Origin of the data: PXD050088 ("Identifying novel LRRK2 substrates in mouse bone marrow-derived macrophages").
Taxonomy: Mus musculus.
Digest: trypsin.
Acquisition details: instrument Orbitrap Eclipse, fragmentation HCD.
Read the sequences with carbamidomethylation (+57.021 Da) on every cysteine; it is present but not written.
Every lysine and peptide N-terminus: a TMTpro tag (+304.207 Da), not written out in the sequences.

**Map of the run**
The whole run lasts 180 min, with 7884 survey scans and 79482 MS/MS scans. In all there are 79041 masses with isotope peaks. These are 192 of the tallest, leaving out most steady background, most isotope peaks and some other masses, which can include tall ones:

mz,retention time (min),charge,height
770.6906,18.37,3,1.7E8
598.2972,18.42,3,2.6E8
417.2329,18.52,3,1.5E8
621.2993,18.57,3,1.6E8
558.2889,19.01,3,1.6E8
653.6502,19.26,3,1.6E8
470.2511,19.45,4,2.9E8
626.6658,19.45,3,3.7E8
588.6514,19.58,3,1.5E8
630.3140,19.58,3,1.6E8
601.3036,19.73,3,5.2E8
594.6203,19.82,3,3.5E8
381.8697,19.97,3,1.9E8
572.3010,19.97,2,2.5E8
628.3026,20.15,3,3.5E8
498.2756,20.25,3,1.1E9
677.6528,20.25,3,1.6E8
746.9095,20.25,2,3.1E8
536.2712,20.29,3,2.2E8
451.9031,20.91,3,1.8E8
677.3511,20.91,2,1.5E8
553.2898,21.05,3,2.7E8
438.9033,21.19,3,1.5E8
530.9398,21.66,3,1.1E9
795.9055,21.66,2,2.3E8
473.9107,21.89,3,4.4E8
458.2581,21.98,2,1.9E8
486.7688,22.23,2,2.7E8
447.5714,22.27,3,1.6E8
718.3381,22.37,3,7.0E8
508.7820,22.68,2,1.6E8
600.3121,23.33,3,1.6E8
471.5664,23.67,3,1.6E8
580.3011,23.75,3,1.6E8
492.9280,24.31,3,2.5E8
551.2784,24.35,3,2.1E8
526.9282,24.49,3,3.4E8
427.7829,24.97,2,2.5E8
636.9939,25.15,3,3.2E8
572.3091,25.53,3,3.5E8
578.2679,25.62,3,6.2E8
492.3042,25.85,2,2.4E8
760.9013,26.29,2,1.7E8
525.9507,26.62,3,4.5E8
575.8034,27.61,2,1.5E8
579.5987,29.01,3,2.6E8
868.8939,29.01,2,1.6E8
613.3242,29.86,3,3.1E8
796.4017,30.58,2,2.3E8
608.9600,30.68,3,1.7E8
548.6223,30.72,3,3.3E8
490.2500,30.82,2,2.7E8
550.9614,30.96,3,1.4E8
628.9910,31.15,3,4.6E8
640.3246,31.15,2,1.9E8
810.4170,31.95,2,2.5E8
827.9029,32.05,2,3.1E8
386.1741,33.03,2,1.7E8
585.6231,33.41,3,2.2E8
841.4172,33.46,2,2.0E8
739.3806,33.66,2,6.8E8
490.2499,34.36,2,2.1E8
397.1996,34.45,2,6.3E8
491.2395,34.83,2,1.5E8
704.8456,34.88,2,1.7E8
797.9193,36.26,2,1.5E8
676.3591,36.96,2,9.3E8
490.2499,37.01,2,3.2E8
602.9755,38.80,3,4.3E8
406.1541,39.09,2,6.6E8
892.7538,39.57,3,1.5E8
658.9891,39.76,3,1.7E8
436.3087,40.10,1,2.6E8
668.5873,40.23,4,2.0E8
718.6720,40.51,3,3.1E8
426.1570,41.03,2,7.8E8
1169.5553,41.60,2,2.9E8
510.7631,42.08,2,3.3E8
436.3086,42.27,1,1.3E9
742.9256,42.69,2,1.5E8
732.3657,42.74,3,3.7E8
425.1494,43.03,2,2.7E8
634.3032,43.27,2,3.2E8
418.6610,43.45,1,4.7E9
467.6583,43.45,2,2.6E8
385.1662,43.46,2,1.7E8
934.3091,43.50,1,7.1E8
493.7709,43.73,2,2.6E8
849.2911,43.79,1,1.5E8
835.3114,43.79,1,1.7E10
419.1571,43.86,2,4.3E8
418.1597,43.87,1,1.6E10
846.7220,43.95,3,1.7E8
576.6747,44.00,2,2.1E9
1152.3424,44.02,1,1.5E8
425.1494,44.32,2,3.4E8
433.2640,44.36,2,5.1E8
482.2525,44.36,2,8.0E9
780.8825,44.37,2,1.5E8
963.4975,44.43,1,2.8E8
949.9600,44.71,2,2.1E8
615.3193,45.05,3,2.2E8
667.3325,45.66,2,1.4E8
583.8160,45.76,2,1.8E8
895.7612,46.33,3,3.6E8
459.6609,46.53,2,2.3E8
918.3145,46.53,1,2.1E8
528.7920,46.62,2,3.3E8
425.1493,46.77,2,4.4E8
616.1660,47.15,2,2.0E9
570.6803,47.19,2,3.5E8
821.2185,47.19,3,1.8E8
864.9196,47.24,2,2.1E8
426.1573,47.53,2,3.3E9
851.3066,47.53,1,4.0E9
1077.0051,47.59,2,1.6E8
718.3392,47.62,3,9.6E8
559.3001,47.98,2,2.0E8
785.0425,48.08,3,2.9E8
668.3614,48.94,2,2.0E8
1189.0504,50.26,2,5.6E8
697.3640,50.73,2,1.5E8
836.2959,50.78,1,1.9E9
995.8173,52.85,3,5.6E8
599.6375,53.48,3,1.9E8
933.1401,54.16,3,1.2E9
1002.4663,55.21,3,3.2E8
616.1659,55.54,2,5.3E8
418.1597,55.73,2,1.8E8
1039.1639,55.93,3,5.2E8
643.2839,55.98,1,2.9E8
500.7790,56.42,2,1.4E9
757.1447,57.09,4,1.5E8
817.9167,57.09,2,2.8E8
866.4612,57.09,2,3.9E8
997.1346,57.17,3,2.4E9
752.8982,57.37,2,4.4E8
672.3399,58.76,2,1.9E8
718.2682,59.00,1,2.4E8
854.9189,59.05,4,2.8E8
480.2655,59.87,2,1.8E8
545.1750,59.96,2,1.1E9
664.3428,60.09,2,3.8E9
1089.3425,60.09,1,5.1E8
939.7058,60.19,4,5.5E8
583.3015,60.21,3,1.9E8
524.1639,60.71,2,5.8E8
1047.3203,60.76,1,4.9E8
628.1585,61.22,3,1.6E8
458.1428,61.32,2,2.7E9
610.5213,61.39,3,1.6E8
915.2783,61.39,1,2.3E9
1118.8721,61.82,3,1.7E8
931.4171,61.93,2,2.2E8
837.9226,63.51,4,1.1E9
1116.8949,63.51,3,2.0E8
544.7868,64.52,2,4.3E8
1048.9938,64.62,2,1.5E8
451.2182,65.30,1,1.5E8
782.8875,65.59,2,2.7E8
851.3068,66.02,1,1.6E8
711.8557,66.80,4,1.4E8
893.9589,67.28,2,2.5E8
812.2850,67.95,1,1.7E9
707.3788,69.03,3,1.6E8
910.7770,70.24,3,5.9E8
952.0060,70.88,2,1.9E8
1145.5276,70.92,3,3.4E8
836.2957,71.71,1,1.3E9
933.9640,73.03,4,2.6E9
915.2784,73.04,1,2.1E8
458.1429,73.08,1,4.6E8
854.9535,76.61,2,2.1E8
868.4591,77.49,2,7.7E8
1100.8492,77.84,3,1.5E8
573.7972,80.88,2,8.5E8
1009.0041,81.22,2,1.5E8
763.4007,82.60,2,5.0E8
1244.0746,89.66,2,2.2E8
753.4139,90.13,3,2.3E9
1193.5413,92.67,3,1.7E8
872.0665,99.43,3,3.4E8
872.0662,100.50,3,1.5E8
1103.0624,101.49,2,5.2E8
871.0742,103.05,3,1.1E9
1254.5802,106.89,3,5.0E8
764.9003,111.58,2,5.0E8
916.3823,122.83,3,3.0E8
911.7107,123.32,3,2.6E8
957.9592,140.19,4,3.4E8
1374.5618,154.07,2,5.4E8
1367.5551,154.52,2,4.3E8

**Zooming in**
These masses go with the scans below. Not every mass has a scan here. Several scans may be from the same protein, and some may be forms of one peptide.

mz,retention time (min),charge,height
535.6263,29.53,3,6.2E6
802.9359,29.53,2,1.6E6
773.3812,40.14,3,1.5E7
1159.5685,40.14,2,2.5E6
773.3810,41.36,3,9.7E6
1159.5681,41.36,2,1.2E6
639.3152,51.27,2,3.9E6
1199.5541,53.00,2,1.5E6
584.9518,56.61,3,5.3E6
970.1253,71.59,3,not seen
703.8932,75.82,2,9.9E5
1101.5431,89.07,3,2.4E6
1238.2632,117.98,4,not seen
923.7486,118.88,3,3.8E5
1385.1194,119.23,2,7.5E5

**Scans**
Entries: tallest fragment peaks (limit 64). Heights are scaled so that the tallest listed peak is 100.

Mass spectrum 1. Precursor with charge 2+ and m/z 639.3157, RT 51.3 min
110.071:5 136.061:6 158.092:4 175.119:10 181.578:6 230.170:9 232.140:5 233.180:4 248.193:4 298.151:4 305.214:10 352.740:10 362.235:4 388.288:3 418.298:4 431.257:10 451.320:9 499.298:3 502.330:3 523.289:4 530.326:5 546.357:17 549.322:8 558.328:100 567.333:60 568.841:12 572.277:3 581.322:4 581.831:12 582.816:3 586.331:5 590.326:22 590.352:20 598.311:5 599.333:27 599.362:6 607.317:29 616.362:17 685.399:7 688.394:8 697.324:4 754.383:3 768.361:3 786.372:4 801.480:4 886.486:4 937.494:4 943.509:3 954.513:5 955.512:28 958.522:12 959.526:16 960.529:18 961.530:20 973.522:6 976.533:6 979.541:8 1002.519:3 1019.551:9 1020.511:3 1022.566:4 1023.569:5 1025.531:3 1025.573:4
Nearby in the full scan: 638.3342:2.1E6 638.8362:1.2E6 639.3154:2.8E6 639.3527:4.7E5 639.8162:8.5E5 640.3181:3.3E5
Annotation: 175.119 is y1 +R | 232.140 is y2 +G | 362.235 is b1 +G | 786.372 is b5 | 158.092 is y1-NH3 | 499.298 is y5-CH4SO | 586.331 is y6-CH4SO | 685.399 is y7-CH4SO | 431.257 is b2-H3PO4 | 530.326 is b3-H3PO4 | 697.324 is b4-H2O | 688.394 is b5-H3PO4 | 768.361 is b5-H2O | 801.480 is b6-H3PO4 | 590.326 is p-H3PO4 2+ | 607.317 is p-CH4SO 2+ | 305.214 is intact tag
Likeliest peptide: GS(+79.97)VSALM(+15.99)GR
Posterior probability: 0.90
Protein: Cullin-4A (Cul4a, Q3TCH7)

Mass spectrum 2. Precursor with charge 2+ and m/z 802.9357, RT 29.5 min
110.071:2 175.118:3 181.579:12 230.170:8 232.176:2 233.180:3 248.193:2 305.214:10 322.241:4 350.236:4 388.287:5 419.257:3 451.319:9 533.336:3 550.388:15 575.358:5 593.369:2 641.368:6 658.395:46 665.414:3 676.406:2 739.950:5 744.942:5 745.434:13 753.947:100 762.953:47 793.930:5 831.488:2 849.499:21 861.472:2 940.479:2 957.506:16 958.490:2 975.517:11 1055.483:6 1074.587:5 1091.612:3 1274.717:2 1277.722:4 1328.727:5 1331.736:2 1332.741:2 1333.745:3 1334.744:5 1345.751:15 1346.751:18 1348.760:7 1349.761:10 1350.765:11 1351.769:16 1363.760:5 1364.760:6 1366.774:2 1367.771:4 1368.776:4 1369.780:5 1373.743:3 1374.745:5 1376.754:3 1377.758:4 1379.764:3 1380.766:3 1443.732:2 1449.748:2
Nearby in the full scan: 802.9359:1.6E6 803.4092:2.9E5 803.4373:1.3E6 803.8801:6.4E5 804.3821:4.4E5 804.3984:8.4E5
Annotation: 451.319 is y1 +K | 550.388 is y2 +V | 665.414 is y3 +D | 849.499 is y5 +PS | 419.257 is b1 +N | 575.358 is b2 +R | 1055.483 is b6 | 831.488 is y5-H2O | 658.395 is b3-H3PO4 | 957.506 is b6-H3PO4 | 753.947 is p-H3PO4 2+ | 793.930 is p-H2O 2+ | 305.214 is intact tag
Likeliest peptide: NRT(+79.97)PSDVK
Posterior probability: 0.85
Runners-up: NRTPS(+79.97)DVK (0.10)
Protein: Acidic leucine-rich nuclear phosphoprotein 32 family member A (Anp32a, O35381) (or a close relative)

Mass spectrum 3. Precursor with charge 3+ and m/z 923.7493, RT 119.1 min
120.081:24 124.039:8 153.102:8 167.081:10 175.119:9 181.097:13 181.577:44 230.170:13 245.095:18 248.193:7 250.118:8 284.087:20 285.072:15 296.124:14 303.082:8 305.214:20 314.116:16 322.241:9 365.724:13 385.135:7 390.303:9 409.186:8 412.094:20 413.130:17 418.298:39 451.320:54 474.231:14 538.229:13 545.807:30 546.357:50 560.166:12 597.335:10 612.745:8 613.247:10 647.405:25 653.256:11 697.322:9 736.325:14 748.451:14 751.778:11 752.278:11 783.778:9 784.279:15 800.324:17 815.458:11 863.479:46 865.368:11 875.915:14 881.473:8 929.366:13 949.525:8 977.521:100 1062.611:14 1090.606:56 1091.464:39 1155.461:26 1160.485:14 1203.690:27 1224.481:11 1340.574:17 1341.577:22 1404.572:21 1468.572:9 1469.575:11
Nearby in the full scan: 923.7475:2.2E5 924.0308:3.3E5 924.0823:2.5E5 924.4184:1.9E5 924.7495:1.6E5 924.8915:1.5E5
Annotation: 175.119 is y1 +R | 409.186 is y3 +M(+15.99)S | 538.229 is y4 +E | 653.256 is y5 +D | 800.324 is y6 +F | 929.366 is y7 +E | 1155.461 is y9 +PE | 783.778 is y12 2+ +PM(+15.99)S(+79.97) | 418.298 is b1 +L | 546.357 is b2 +Q | 647.405 is b3 +T | 748.451 is b4 +T | 863.479 is b5 +D | 977.521 is b6 +N | 1090.606 is b7 +L | 1203.690 is b8 +L | 474.231 is y4-CH4SO | 736.325 is y6-CH4SO | 865.368 is y7-CH4SO | 1091.464 is y9-CH4SO | 1224.481 is y10-H3PO4 | 612.745 is y10-H3PO4 2+ | 1468.572 is y12-H3PO4 | 751.778 is y12-CH4SO 2+ | 390.303 is a1 | 949.525 is a6 | 1062.611 is a7 | 245.095 is internal PM(+15.99) | 412.094 is internal PM(+15.99)S(+79.97) | 120.081 is immonium F | 305.214 is intact tag | 613.247 is y10-H3PO4 2+ M+1 | 752.278 is y12-CH4SO 2+ M+1 | 784.279 is y12 2+ M+1 | 1469.575 is y12-H3PO4 M+1
Likeliest peptide: LQTTDNLLPM(+15.99)S(+79.97)PEEFDEM(+15.99)SR
Posterior probability: 0.99
Protein: Signal transducer and activator of transcription 1 (Stat1, P42225)

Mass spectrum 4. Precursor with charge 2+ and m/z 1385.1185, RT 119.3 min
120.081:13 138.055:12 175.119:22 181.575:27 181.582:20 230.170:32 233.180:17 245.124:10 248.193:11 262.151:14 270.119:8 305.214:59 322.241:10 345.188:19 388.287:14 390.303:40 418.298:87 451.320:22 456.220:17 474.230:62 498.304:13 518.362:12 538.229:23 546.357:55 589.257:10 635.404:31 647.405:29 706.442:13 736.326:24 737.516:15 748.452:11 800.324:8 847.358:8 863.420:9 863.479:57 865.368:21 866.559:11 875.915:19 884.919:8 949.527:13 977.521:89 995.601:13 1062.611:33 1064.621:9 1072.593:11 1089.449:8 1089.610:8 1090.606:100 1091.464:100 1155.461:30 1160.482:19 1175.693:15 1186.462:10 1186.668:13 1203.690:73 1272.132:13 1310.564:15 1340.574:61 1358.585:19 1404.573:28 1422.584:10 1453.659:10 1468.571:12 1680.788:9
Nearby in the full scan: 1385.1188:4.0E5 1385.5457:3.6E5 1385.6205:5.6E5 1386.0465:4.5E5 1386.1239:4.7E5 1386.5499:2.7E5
Same neutral mass as scan 3, at another charge and at about the same time. Shared peaks include that scan's b5, b6, b7, b8, y1, y4, y6 and y9.
Annotation: 175.119 is y1 +R | 262.151 is y2 +S | 538.229 is y4 +EM(+15.99) | 800.324 is y6 +FD | 1155.461 is y9 +PEE | 418.298 is b1 +L | 546.357 is b2 +Q | 647.405 is b3 +T | 748.452 is b4 +T | 863.479 is b5 +D | 977.521 is b6 +N | 1090.606 is b7 +L | 1203.690 is b8 +L | 245.124 is y2-NH3 | 345.188 is y3-CH4SO | 474.230 is y4-CH4SO | 589.257 is y5-CH4SO | 736.326 is y6-CH4SO | 865.368 is y7-CH4SO | 1091.464 is y9-CH4SO | 1468.571 is y12-H3PO4 | 1072.593 is b7-H2O | 1186.668 is b8-NH3 | 390.303 is a1 | 518.362 is a2 | 949.527 is a6 | 1062.611 is a7 | 1175.693 is a8 | 120.081 is immonium F | 305.214 is intact tag
Likeliest peptide: LQTTDNLLPM(+15.99)S(+79.97)PEEFDEM(+15.99)SR
Posterior probability: 0.99
Protein: Signal transducer and activator of transcription 1 (Stat1, P42225)

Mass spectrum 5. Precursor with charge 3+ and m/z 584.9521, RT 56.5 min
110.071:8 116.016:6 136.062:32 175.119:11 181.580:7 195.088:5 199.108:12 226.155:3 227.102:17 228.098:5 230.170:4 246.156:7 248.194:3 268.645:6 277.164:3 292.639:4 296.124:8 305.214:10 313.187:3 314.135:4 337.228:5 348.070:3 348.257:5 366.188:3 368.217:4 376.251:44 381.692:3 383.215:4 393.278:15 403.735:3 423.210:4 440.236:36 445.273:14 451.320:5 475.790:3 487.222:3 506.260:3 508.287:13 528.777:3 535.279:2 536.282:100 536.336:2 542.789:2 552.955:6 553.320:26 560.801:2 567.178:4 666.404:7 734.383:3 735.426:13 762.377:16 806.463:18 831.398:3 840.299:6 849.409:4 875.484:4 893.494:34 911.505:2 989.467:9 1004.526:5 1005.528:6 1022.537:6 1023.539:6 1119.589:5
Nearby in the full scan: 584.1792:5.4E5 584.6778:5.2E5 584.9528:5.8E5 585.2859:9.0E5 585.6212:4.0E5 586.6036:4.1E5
Annotation: 175.119 is y1 +R | 246.156 is y2 +A | 383.215 is y3 +H | 440.236 is y4 +G | 553.320 is y5 +L | 277.164 is y5 2+ | 666.404 is y6 +L | 376.251 is b1 +A | 536.282 is b2 +C | 762.377 is b4 +PE | 849.409 is b5 +S | 366.188 is y3-NH3 | 423.210 is y4-NH3 | 735.426 is y7-H3PO4 | 368.217 is y7-H3PO4 2+ | 806.463 is y8-H3PO4 | 403.735 is y8-H3PO4 2+ | 893.494 is y9-H3PO4 | 1022.537 is y10-H3PO4 | 1119.589 is y11-H3PO4 | 831.398 is b5-H2O | 989.467 is b7-H3PO4 | 348.257 is a1 | 508.287 is a2 | 734.383 is a4 | 195.088 is internal GH | 199.108 is internal PE-CO | 227.102 is internal PE | 296.124 is internal PES-H2O | 314.135 is internal PES | 110.071 is immonium H | 305.214 is intact tag | 1023.539 is y10-H3PO4 M+1
Likeliest peptide: ACPESAS(+79.97)LLGHAR
Posterior probability: 0.99
Protein: SID1 transmembrane family, member 2 (Sidt2, F7DF36)

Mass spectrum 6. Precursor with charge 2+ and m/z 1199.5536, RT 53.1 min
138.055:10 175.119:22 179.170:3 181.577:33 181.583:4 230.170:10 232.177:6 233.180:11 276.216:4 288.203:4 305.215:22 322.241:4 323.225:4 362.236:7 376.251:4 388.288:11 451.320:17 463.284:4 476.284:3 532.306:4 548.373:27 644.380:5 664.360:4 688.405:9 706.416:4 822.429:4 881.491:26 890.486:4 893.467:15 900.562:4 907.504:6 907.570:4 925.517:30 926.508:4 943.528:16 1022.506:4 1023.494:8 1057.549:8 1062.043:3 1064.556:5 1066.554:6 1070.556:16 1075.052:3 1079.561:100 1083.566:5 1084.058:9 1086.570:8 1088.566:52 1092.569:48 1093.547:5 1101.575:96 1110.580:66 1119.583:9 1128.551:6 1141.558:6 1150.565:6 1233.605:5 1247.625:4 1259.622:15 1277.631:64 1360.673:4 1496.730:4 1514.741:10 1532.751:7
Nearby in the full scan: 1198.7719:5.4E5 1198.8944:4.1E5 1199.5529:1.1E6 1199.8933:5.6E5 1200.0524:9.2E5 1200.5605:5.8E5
Annotation: 175.119 is y1 +R | 288.203 is y2 +L | 476.284 is y4 +ST | 664.360 is y6 +TS | 822.429 is y8 +AS | 893.467 is y9 +A | 1022.506 is y10 +E | 1093.547 is y11 +A | 1277.631 is y13 +PS | 362.236 is b1 +G | 463.284 is b2 +T | 1259.622 is y13-H2O | 1360.673 is y14-H3PO4 | 1514.741 is y16-H3PO4 | 532.306 is b3-H3PO4 | 688.405 is b4-H3PO4 | 1023.494 is b7-H3PO4 | 1150.565 is p-H3PO4 2+ | 305.215 is intact tag
Likeliest peptide: GTS(+79.97)RPGT(+79.97)PSAEAASTSSTLR
Posterior probability: 0.75
Runners-up: GTS(+79.97)RPGTPS(+79.97)AEAASTSSTLR (0.20)
Protein: General transcription factor IIF subunit 1 (Gtf2f1, Q3THK3)

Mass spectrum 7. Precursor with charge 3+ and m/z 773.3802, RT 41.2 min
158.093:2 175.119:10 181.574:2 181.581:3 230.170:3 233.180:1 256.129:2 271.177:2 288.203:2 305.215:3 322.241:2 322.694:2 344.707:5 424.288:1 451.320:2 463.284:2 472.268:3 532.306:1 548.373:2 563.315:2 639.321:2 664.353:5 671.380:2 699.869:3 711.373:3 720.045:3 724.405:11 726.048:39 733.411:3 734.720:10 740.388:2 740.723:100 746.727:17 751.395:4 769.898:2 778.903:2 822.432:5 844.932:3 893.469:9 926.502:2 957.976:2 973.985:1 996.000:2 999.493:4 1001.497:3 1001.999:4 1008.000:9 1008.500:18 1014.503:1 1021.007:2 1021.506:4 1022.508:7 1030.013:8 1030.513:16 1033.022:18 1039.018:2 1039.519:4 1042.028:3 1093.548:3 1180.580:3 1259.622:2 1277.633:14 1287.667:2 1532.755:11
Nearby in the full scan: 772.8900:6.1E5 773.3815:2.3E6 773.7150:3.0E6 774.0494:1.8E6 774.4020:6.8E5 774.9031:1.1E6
Annotation: 175.119 is y1 +R | 288.203 is y2 +L | 563.315 is y5 +SST | 751.395 is y7 +ST | 822.432 is y8 +A | 893.469 is y9 +A | 1022.508 is y10 +E | 1093.548 is y11 +A | 1180.580 is y12 +S | 1277.633 is y13 +P | 639.321 is y13 2+ | 1532.755 is y16 +PGT | 844.932 is y17 2+ +R | 463.284 is b2 +GT | 158.093 is y1-NH3 | 271.177 is y2-NH3 | 1259.622 is y13-H2O | 532.306 is b3-H3PO4 | 344.707 is b4-H3PO4 2+ | 472.268 is b7-H3PO4 2+ | 699.869 is b12-H3PO4 2+ | 778.903 is b14-H3PO4 2+ | 740.723 is p-H3PO4 3+ | 256.129 is internal PGT | 305.215 is intact tag
Likeliest peptide: GTS(+79.97)RPGTPSAEAASTSSTLR
Posterior probability: 0.95
Protein: General transcription factor IIF subunit 1 (Gtf2f1, Q3THK3)

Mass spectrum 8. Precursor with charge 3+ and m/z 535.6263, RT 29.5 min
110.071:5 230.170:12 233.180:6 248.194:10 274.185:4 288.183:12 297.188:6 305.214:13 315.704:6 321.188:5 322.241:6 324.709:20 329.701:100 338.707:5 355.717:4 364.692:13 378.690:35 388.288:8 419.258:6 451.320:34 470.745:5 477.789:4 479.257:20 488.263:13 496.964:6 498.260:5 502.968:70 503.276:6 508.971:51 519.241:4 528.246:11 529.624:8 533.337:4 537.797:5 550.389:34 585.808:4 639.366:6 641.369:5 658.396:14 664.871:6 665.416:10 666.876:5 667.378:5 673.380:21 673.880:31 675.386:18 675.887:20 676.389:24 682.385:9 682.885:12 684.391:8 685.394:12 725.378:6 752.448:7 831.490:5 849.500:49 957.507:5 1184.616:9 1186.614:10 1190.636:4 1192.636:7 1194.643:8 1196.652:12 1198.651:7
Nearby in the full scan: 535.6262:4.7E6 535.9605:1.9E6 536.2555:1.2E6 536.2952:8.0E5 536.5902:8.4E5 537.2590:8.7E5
Same neutral mass as scan 2, at another charge and at about the same time. Shared peaks include scan 2's b1, y1, y2, y3 and y5.
Annotation: 451.320 is y1 +K | 550.389 is y2 +V | 665.416 is y3 +D | 752.448 is y4 +S | 849.500 is y5 +P | 1186.614 is y7 +RT(+79.97) | 419.258 is b1 +N | 288.183 is b2 2+ +R | 378.690 is b3 2+ +T(+79.97) | 528.246 is b6 2+ +PSD | 831.490 is y5-H2O | 658.396 is b3-H3PO4 | 329.701 is b3-H3PO4 2+ | 957.507 is b6-H3PO4 | 479.257 is b6-H3PO4 2+ | 519.241 is b6-H2O 2+ | 502.968 is p-H3PO4 3+ | 529.624 is p-H2O 3+ | 305.214 is intact tag
Likeliest peptide: NRT(+79.97)PSDVK
Posterior probability: 0.99
Protein: Acidic leucine-rich nuclear phosphoprotein 32 family member A (Anp32a, O35381) (or a close relative)

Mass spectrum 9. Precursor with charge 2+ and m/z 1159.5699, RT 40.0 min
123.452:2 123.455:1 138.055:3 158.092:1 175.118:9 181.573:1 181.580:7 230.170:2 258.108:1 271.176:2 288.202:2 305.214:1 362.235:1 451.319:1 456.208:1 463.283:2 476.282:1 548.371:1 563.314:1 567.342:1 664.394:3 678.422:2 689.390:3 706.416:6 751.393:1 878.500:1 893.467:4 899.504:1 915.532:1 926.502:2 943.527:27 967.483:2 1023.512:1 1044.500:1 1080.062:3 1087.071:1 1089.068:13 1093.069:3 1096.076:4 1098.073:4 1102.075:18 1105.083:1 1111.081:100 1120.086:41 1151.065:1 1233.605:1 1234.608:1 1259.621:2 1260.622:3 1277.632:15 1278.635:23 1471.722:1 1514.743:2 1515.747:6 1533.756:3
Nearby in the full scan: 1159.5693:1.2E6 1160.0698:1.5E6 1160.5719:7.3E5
Same neutral mass as scan 7, at another charge. A modification may sit on another residue here, which would move the fragments between the two sites. Recurring here: scan 7's b2, y1, y2, y5, y7, y9 and y13.
Annotation: 175.118 is y1 +R | 288.202 is y2 +L | 476.282 is y4 +ST | 563.314 is y5 +S | 751.393 is y7 +ST | 893.467 is y9 +AA | 1277.632 is y13 | 362.235 is b1 +G | 463.283 is b2 +T | 706.416 is b4 +SR | 158.092 is y1-NH3 | 271.176 is y2-NH3 | 1259.621 is y13-H2O | 1514.743 is y16-H3PO4 | 689.390 is b4-NH3 | 943.527 is b7-H3PO4 | 678.422 is a4 | 456.208 is internal PSAEA | 305.214 is intact tag | 1260.622 is y13-H2O M+1 | 1278.635 is y13 M+1
Likeliest peptide: GTSRPGT(+79.97)PSAEAASTSSTLR
Posterior probability: 0.99
Protein: General transcription factor IIF subunit 1 (Gtf2f1, Q3THK3)

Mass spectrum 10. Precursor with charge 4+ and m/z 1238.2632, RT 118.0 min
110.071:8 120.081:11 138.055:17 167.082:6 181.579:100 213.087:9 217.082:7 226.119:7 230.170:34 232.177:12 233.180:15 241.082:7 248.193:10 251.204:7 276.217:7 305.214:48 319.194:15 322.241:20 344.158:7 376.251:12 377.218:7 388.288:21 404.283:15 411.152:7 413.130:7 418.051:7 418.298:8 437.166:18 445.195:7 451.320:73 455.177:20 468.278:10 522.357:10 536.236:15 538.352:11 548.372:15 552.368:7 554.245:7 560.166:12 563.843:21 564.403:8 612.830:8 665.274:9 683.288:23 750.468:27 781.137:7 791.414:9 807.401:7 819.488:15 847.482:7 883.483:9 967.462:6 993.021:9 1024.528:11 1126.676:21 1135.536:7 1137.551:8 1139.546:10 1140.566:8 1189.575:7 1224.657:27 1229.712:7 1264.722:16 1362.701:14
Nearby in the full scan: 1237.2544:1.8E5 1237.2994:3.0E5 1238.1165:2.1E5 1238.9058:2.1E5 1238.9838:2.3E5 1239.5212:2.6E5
Annotation: no assignments
Likeliest peptide: unidentified

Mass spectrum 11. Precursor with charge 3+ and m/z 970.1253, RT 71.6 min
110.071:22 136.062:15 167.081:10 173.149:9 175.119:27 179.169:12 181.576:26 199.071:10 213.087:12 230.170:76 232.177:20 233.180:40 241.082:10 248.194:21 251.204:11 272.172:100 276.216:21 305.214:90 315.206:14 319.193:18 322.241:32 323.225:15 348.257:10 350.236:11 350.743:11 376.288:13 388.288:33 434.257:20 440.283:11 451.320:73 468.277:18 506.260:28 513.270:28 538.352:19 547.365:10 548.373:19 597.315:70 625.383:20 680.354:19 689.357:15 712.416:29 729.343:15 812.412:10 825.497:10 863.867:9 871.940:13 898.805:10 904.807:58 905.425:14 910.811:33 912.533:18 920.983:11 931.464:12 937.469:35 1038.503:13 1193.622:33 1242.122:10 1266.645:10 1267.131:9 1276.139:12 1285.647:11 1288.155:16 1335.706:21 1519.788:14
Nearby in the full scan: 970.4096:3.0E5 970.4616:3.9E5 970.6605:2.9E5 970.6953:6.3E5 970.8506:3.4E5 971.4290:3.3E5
Annotation: 451.320 is y1 +K | 538.352 is y2 +S | 625.383 is y3 +S | 712.416 is y4 +S | 825.497 is y5 +L | 912.533 is y6 +S | 468.277 is b1 +Y | 812.412 is b4 +NTE | 513.270 is b6 2+ +GR | 1335.706 is y10-H2O | 1519.788 is y12-H3PO4 | 1193.622 is b8-H3PO4 | 597.315 is b8-H3PO4 2+ | 729.343 is b10-H3PO4 2+ | 440.283 is a1 | 937.469 is p-H3PO4 3+ | 305.214 is intact tag
Likeliest peptide: YNTEGRVS(+79.97)PS(+79.97)PSQESLSSSK
Posterior probability: 0.65
Runners-up: YNTEGRVS(+79.97)PSPS(+79.97)QESLSSSK (0.30)
Protein: WD repeat-containing protein 44 (Wdr44, Q6NVE8)

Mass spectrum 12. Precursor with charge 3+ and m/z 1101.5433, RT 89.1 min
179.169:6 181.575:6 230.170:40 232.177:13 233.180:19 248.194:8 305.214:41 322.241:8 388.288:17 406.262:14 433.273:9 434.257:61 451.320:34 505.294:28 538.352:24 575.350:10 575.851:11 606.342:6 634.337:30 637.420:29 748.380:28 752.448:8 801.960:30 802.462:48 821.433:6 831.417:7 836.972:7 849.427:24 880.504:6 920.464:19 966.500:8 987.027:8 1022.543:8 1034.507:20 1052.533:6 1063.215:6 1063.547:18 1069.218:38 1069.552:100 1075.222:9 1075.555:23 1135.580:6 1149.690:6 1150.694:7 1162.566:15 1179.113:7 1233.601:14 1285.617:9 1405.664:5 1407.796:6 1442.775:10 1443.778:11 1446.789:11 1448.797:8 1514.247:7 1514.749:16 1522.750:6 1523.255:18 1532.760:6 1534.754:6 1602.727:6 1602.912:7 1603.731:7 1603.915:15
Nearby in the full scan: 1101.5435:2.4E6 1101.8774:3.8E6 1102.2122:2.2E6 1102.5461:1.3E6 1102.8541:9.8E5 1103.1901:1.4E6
Annotation: 451.320 is y1 +K | 538.352 is y2 +S | 637.420 is y3 +V | 752.448 is y4 +D | 880.504 is y5 +Q | 1149.690 is y7 +LR | 575.350 is y7 2+ | 1602.912 is y11 | 801.960 is y11 2+ | 434.257 is b1 +E | 505.294 is b2 +A | 634.337 is b3 +E | 748.380 is b4 +N | 849.427 is b5 +T | 920.464 is b6 +A | 1034.507 is b7 +N | 1162.566 is b8 +Q | 1233.601 is b9 +A | 831.417 is b5-H2O | 1602.727 is b13-H3PO4 | 406.262 is a1 | 606.342 is a3 | 821.433 is a5 | 305.214 is intact tag | 575.851 is y7 2+ M+1 | 802.462 is y11 2+ M+1 | 1150.694 is y7 M+1 | 1603.731 is b13-H3PO4 M+1
Likeliest peptide: EAENTANQAGNES(+79.97)PVQELRQDVSK
Posterior probability: 0.99
Protein: WD repeat-containing protein 44 (Wdr44, Q6NVE8)

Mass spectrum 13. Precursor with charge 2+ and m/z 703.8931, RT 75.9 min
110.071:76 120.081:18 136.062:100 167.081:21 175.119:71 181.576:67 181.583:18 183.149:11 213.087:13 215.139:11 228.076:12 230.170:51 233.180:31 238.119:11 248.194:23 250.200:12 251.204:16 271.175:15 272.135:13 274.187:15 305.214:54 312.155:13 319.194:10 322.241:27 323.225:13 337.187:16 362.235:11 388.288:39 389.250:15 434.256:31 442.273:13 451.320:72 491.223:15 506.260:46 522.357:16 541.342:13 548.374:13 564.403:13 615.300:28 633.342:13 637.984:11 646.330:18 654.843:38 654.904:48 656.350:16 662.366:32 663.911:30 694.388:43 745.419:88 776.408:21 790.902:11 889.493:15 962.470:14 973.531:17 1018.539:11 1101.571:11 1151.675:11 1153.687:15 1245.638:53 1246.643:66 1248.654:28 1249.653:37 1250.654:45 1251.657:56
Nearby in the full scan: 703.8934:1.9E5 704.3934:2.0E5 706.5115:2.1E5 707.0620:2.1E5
Annotation: 175.119 is y1 +R | 389.250 is y3 +TL | 745.419 is y7 | 973.531 is y9 +ID | 434.256 is b1 +E | 662.366 is b3 +ID | 776.408 is b5 +GG | 889.493 is b6 +L | 1018.539 is b7 +E | 271.175 is y2-NH3 | 1101.571 is b8-H2O | 305.214 is intact tag
Likeliest peptide: EIDGGLETLR
Posterior probability: 0.95
Protein: Electron transfer flavoprotein subunit beta (Etfb, Q9DCW4)

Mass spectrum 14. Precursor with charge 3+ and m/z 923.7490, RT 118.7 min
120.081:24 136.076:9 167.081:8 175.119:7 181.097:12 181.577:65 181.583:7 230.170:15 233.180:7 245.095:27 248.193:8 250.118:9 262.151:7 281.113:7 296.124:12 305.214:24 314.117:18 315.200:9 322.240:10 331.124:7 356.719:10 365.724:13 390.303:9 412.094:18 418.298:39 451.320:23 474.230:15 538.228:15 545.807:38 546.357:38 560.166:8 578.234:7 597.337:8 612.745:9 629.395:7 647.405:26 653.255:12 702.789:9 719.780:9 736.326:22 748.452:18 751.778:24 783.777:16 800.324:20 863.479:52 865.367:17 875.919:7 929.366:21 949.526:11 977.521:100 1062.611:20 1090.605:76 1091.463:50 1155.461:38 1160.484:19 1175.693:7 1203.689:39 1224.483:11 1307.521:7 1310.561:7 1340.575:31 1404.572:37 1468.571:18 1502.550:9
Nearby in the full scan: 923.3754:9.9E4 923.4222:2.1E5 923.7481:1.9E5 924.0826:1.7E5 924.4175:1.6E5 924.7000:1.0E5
The same precursor as scan 3 and at about the same time. The peaks in common include that scan's b8, y1, y4, y5, y6, y7, y9 and y12 2+.
Annotation: 175.119 is y1 +R | 262.151 is y2 +S | 538.228 is y4 +EM(+15.99) | 653.255 is y5 +D | 800.324 is y6 +F | 929.366 is y7 +E | 1155.461 is y9 +PE | 578.234 is y9 2+ | 783.777 is y12 2+ +PM(+15.99)S(+79.97) | 418.298 is b1 +L | 546.357 is b2 +Q | 647.405 is b3 +T | 748.452 is b4 +T | 863.479 is b5 +D | 977.521 is b6 +N | 1090.605 is b7 +L | 1203.689 is b8 +L | 474.230 is y4-CH4SO | 736.326 is y6-CH4SO | 865.367 is y7-CH4SO | 1091.463 is y9-CH4SO | 1224.483 is y10-H3PO4 | 612.745 is y10-H3PO4 2+ | 1468.571 is y12-H3PO4 | 1502.550 is y12-CH4SO | 751.778 is y12-CH4SO 2+ | 629.395 is b3-H2O | 390.303 is a1 | 949.526 is a6 | 1062.611 is a7 | 1175.693 is a8 | 245.095 is internal PM(+15.99) | 331.124 is internal TDN | 412.094 is internal PM(+15.99)S(+79.97) | 120.081 is immonium F | 305.214 is intact tag
Likeliest peptide: LQTTDNLLPM(+15.99)S(+79.97)PEEFDEM(+15.99)SR
Posterior probability: 0.99
Protein: Signal transducer and activator of transcription 1 (Stat1, P42225)

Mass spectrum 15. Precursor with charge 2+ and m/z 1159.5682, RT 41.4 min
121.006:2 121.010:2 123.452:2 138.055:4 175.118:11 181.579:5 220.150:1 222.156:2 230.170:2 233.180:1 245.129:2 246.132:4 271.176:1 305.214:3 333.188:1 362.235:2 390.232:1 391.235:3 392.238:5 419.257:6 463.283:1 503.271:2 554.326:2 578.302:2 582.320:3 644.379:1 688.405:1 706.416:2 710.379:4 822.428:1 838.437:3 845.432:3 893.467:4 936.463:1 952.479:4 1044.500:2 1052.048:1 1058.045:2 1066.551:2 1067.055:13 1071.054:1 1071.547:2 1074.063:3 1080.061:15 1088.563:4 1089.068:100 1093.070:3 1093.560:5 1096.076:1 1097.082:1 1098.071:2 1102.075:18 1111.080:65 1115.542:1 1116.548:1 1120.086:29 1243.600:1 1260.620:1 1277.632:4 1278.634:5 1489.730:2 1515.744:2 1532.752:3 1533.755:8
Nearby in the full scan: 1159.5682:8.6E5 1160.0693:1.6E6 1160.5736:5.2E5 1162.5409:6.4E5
Same neutral mass as scan 7, at another charge and at about the same time. Recurring here: that scan's b2, y1, y8, y9, y13 and y16.
Annotation: 175.118 is y1 +R | 822.428 is y8 | 893.467 is y9 +A | 1277.632 is y13 | 1532.752 is y16 +PGT | 362.235 is b1 +G | 463.283 is b2 +T | 271.176 is y2-NH3 | 688.405 is b4-H3PO4 | 305.214 is intact tag | 1278.634 is y13 M+1
Likeliest peptide: GTS(+79.97)RPGTPSAEAASTSSTLR
Posterior probability: 0.60
Runners-up: GTSRPGT(+79.97)PSAEAASTSSTLR (0.25)
Protein: General transcription factor IIF subunit 1 (Gtf2f1, Q3THK3)

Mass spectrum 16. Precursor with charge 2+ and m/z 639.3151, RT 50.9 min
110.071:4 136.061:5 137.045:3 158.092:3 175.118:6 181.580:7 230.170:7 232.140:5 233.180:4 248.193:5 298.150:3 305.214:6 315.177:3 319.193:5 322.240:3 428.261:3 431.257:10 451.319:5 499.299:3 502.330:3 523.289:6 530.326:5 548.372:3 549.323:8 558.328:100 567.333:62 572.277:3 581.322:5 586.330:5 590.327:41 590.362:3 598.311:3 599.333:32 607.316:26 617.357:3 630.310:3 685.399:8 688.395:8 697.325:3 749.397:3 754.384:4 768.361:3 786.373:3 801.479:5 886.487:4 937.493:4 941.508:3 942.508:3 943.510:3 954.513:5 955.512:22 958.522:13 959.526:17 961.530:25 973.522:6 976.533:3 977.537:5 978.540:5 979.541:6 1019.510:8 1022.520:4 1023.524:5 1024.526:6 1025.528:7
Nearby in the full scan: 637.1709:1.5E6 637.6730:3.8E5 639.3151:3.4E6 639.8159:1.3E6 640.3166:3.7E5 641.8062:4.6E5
Same precursor as scan 1 and at about the same time. Recurring here: scan 1's b5, y1 and y2.
Annotation: 175.118 is y1 +R | 232.140 is y2 +G | 749.397 is y7 | 786.373 is b5 | 158.092 is y1-NH3 | 315.177 is y3-CH4SO | 428.261 is y4-CH4SO | 499.299 is y5-CH4SO | 586.330 is y6-CH4SO | 685.399 is y7-CH4SO | 431.257 is b2-H3PO4 | 530.326 is b3-H3PO4 | 617.357 is b4-H3PO4 | 697.325 is b4-H2O | 688.395 is b5-H3PO4 | 768.361 is b5-H2O | 801.479 is b6-H3PO4 | 590.327 is p-H3PO4 2+ | 607.316 is p-CH4SO 2+ | 630.310 is p-H2O 2+ | 305.214 is intact tag
Likeliest peptide: GS(+79.97)VSALM(+15.99)GR
Posterior probability: 0.99
Protein: Cullin-4A (Cul4a, Q3TCH7)

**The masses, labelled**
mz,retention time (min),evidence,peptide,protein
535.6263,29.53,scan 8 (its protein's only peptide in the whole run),NRT(+79.97)PSDVK,Anp32a (or a close relative) (rests on one peptide)
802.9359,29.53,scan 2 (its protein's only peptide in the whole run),NRT(+79.97)PSDVK (site uncertain),Anp32a (or a close relative) (rests on one peptide)
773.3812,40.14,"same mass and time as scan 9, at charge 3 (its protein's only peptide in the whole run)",GTSRPGT(+79.97)PSAEAASTSSTLR,Gtf2f1 (rests on one peptide)
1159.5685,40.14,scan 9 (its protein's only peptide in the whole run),GTSRPGT(+79.97)PSAEAASTSSTLR,Gtf2f1 (rests on one peptide)
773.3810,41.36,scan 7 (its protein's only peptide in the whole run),GTS(+79.97)RPGTPSAEAASTSSTLR,Gtf2f1 (rests on one peptide)
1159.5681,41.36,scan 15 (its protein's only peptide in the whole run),GTS(+79.97)RPGTPSAEAASTSSTLR (site uncertain),Gtf2f1 (rests on one peptide)
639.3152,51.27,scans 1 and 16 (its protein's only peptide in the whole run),GS(+79.97)VSALM(+15.99)GR,Cul4a (rests on one peptide)
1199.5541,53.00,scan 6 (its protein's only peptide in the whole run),GTS(+79.97)RPGT(+79.97)PSAEAASTSSTLR (site uncertain),Gtf2f1 (rests on one peptide)
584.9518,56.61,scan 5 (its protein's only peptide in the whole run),ACPESAS(+79.97)LLGHAR,Sidt2 (rests on one peptide)
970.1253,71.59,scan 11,YNTEGRVS(+79.97)PS(+79.97)PSQESLSSSK (site uncertain),Wdr44
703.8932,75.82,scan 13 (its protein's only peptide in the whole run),EIDGGLETLR,Etfb (rests on one peptide)
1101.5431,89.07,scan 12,EAENTANQAGNES(+79.97)PVQELRQDVSK,Wdr44
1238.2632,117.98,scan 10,no label,-
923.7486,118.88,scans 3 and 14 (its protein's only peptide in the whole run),LQTTDNLLPM(+15.99)S(+79.97)PEEFDEM(+15.99)SR,Stat1 (rests on one peptide)
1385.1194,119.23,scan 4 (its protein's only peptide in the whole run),LQTTDNLLPM(+15.99)S(+79.97)PEEFDEM(+15.99)SR,Stat1 (rests on one peptide)

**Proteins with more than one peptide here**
- Scans 11 and 12: 2 peptides of WD repeat-containing protein 44 (Wdr44, Q6NVE8). These scans cover residues 38-61 and 556-575 of its 915 residues.